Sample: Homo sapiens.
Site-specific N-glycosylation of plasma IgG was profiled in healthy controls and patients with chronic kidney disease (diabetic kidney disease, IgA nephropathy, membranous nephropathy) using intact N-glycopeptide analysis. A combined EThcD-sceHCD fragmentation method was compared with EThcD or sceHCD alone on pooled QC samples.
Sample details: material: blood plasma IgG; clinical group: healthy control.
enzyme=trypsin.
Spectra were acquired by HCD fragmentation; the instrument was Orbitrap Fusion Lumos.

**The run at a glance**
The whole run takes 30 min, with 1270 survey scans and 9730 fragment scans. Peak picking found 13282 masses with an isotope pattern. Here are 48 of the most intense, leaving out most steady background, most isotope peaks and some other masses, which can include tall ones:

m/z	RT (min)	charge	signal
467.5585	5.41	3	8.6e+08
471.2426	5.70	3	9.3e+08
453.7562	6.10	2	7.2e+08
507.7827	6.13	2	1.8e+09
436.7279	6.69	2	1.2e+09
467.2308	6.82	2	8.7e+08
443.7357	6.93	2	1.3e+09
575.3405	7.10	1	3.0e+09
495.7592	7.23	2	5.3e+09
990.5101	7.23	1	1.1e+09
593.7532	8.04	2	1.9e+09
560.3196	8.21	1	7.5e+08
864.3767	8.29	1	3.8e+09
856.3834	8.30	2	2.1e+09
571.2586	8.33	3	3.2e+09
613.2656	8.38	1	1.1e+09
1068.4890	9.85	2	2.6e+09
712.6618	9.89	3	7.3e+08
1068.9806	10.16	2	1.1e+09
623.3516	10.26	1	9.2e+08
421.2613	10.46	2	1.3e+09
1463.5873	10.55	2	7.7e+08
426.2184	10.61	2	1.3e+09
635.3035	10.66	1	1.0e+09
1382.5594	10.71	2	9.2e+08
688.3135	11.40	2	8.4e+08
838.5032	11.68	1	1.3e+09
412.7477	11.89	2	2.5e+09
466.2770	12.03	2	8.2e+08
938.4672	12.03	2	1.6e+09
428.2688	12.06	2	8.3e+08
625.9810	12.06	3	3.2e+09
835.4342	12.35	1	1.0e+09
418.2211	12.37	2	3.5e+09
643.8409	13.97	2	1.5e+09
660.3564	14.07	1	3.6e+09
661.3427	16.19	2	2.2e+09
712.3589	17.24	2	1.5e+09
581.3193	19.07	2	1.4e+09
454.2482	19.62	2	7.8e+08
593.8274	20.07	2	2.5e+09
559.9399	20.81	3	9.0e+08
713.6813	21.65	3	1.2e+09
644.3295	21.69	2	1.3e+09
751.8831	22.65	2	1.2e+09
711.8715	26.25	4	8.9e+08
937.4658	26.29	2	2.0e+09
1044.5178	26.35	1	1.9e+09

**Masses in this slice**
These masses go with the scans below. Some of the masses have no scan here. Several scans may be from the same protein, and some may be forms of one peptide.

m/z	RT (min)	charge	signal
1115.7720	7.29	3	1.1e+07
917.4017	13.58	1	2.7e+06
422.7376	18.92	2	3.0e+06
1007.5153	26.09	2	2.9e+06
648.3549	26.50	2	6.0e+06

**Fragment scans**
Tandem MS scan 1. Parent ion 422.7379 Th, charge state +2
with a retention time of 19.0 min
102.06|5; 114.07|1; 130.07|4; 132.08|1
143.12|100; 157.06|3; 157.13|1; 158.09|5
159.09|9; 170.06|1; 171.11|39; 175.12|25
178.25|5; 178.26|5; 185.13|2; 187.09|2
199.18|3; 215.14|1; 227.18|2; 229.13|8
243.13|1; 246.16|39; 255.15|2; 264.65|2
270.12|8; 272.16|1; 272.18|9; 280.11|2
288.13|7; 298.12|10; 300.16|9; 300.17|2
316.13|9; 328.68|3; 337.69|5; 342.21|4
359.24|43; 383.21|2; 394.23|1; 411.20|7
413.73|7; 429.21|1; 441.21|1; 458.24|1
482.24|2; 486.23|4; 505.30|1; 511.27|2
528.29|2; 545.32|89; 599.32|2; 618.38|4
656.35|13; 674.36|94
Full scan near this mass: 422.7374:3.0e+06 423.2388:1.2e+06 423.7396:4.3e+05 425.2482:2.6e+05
Call: GLEWIGR(+14.02)
Match confidence: low, 55%
Not ruled out: none of these (low, 45%)
Interpreted peaks:
ion	m/z
a2	143.12
y5	674.36
y4	545.32
y3	359.24
b2	171.11
y2	246.16
internal EW-H2O	298.12
b3	300.16
internal WI-CO	272.18
Imm-W	159.09
internal EW	316.13
y2-NH3	229.13
p-H2O++	413.73
internal LEW-H2O	411.20
internal EW-CO	288.13
Imm-E	102.06
y5++	337.69
y3-NH3	342.21
b4	486.23
y5-H2O++	328.68
y4-NH3	528.29
y4-NH3++	264.65
b5	599.32
internal WI	300.17
y6++	394.23
internal LEW	429.21
internal LE	243.13
a4	458.24
a3	272.16
internal LE-CO	215.14

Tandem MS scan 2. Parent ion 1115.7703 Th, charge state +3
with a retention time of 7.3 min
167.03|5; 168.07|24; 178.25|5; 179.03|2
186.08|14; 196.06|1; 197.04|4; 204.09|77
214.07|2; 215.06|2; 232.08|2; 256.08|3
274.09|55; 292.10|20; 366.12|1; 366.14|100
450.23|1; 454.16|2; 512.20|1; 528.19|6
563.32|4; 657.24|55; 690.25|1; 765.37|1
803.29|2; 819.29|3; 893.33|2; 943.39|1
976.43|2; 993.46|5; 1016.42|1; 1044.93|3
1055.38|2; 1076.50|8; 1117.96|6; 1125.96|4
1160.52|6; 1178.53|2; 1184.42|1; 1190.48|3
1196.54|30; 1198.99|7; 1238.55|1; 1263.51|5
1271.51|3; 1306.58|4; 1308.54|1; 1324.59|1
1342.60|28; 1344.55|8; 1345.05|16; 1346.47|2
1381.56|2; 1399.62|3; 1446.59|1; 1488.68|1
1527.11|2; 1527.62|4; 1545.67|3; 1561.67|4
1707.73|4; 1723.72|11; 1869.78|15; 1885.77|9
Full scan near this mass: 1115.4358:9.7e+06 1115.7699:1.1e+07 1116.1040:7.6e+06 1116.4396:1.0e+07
Call: N(+2350.83)NSDISSTR picked at isotope +1
Match confidence: fairly high, 90%
Interpreted peaks:
ion	m/z
ox HexHexNAc	366.14
ox HexNAc	204.09
ox NeuAc-H2O	274.09
ox HexHexNAcNeuAc	657.24
Y1	1196.54
Y1+Fuc	1342.60
ox HexNAc-2H2O	168.07
ox NeuAc	292.10
ox HexNAc-H2O	186.08
Y4	1723.72
Y5	1885.77
ox Hex2HexNAc	528.19
Y0	993.46
y5	563.32
Y3	1561.67
Y2	1399.62
Y2+Fuc	1545.67
y7	765.37
ox HexHexNAcFuc	512.20
y4	450.23
Y5++	943.39

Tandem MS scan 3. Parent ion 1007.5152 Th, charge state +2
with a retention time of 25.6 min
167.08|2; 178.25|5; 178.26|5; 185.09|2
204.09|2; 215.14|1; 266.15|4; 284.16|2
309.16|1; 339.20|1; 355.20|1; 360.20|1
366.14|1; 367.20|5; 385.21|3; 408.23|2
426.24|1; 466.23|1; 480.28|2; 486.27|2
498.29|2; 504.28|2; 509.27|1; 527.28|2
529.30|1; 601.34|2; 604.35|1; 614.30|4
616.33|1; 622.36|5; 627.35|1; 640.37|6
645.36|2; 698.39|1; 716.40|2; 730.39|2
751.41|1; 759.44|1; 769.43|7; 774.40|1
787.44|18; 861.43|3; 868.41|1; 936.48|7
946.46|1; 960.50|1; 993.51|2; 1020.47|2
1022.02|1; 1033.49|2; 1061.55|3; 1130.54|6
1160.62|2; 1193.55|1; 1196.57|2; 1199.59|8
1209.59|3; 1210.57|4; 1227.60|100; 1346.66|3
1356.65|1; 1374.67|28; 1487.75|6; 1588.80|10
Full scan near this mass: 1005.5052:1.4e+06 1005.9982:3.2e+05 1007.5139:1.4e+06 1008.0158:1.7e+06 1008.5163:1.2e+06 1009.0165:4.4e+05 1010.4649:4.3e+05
Call: no reliable match

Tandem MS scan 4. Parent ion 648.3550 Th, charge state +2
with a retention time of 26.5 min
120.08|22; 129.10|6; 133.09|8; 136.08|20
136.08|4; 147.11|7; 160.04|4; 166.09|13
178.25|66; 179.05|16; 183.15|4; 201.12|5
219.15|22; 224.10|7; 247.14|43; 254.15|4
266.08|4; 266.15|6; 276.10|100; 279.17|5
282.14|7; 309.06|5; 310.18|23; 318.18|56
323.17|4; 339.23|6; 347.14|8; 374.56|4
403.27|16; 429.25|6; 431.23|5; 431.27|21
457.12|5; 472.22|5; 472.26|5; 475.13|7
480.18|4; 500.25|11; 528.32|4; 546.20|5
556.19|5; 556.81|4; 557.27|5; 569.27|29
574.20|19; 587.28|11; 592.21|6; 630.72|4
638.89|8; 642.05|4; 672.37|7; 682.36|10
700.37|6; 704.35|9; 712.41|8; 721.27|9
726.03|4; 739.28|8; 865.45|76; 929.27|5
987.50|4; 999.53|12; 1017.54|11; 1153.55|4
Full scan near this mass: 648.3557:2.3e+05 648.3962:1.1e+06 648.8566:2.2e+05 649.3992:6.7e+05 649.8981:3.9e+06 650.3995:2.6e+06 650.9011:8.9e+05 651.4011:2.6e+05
Call: VFAIPPSFASIF
Match confidence: high, 99%
Interpreted peaks:
ion	m/z
y8	865.45
b3	318.18
b2	247.14
Imm-F	120.08
a2	219.15
b4	431.27
a4	403.27
y1	166.09
b10-H2O	999.53
internal PPSFAS	587.28
b10	1017.54
b7	712.41
internal PPS	282.14
internal FAIP	429.25
y2	279.17
b5	528.32

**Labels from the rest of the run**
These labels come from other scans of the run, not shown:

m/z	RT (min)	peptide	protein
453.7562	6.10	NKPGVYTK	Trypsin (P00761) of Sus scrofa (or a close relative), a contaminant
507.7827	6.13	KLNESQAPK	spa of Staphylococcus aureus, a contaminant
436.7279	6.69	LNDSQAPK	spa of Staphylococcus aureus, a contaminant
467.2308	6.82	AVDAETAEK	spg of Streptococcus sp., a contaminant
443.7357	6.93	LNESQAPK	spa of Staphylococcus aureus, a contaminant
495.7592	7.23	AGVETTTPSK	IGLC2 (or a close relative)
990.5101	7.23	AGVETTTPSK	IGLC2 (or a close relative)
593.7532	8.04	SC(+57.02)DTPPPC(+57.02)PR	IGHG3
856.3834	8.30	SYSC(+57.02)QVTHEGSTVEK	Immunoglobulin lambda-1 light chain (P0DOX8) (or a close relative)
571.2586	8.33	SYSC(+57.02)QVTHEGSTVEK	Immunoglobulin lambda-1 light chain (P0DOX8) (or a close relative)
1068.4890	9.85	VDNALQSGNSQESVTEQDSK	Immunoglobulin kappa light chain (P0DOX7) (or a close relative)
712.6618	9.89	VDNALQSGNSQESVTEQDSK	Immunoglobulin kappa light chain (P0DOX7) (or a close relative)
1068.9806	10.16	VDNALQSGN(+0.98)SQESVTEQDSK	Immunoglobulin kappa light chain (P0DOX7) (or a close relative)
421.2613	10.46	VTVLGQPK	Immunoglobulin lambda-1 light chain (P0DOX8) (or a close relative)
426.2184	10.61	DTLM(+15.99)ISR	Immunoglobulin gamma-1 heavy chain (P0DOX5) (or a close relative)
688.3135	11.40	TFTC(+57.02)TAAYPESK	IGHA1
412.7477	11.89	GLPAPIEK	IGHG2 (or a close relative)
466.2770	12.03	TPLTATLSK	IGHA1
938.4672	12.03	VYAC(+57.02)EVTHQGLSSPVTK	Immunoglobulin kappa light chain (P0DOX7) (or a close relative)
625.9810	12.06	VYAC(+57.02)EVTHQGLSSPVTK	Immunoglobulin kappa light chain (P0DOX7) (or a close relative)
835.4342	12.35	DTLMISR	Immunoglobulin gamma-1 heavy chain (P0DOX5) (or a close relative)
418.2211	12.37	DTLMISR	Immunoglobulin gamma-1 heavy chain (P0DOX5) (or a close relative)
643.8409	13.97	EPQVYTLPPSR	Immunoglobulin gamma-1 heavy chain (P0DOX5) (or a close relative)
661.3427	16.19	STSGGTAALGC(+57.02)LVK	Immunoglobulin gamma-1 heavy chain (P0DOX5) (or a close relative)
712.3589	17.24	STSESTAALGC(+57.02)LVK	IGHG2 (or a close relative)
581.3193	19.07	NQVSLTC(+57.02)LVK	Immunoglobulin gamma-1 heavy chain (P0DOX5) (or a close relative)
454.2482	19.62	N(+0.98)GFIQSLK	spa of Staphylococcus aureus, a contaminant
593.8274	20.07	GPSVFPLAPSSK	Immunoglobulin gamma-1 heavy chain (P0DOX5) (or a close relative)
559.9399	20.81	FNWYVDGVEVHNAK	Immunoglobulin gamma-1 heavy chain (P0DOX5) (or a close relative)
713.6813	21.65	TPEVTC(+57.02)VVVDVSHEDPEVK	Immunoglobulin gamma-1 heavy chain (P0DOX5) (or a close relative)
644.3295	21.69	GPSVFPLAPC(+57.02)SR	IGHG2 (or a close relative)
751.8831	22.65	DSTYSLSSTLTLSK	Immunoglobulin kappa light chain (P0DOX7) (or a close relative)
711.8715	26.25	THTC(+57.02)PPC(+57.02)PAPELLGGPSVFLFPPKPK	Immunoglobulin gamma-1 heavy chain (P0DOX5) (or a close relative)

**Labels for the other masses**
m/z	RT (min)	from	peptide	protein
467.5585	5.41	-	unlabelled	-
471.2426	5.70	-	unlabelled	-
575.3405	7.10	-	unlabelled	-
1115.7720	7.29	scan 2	N(+2350.83)NSDISSTR picked at isotope +1	IGHM
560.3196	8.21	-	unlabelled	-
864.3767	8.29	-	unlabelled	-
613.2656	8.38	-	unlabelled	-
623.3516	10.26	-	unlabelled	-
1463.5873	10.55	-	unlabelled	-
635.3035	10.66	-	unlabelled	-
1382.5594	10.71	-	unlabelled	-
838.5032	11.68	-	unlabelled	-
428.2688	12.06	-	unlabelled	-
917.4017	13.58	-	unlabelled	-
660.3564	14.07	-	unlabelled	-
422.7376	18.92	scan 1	GLEWIGR(+14.02) (uncertain)	IGHV6-1 (or a close relative), if the peptide is right
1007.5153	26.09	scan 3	unlabelled	-
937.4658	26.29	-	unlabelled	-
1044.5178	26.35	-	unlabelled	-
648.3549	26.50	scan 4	VFAIPPSFASIF	IGHM (or a close relative)

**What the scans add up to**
- Scans 2 and 4: 2 peptides of Immunoglobulin heavy constant mu (IGHM, P01871). These scans cover residues 46-54 and 224-235 of its 474 residues. 1 of the peptides could also come from a close relative.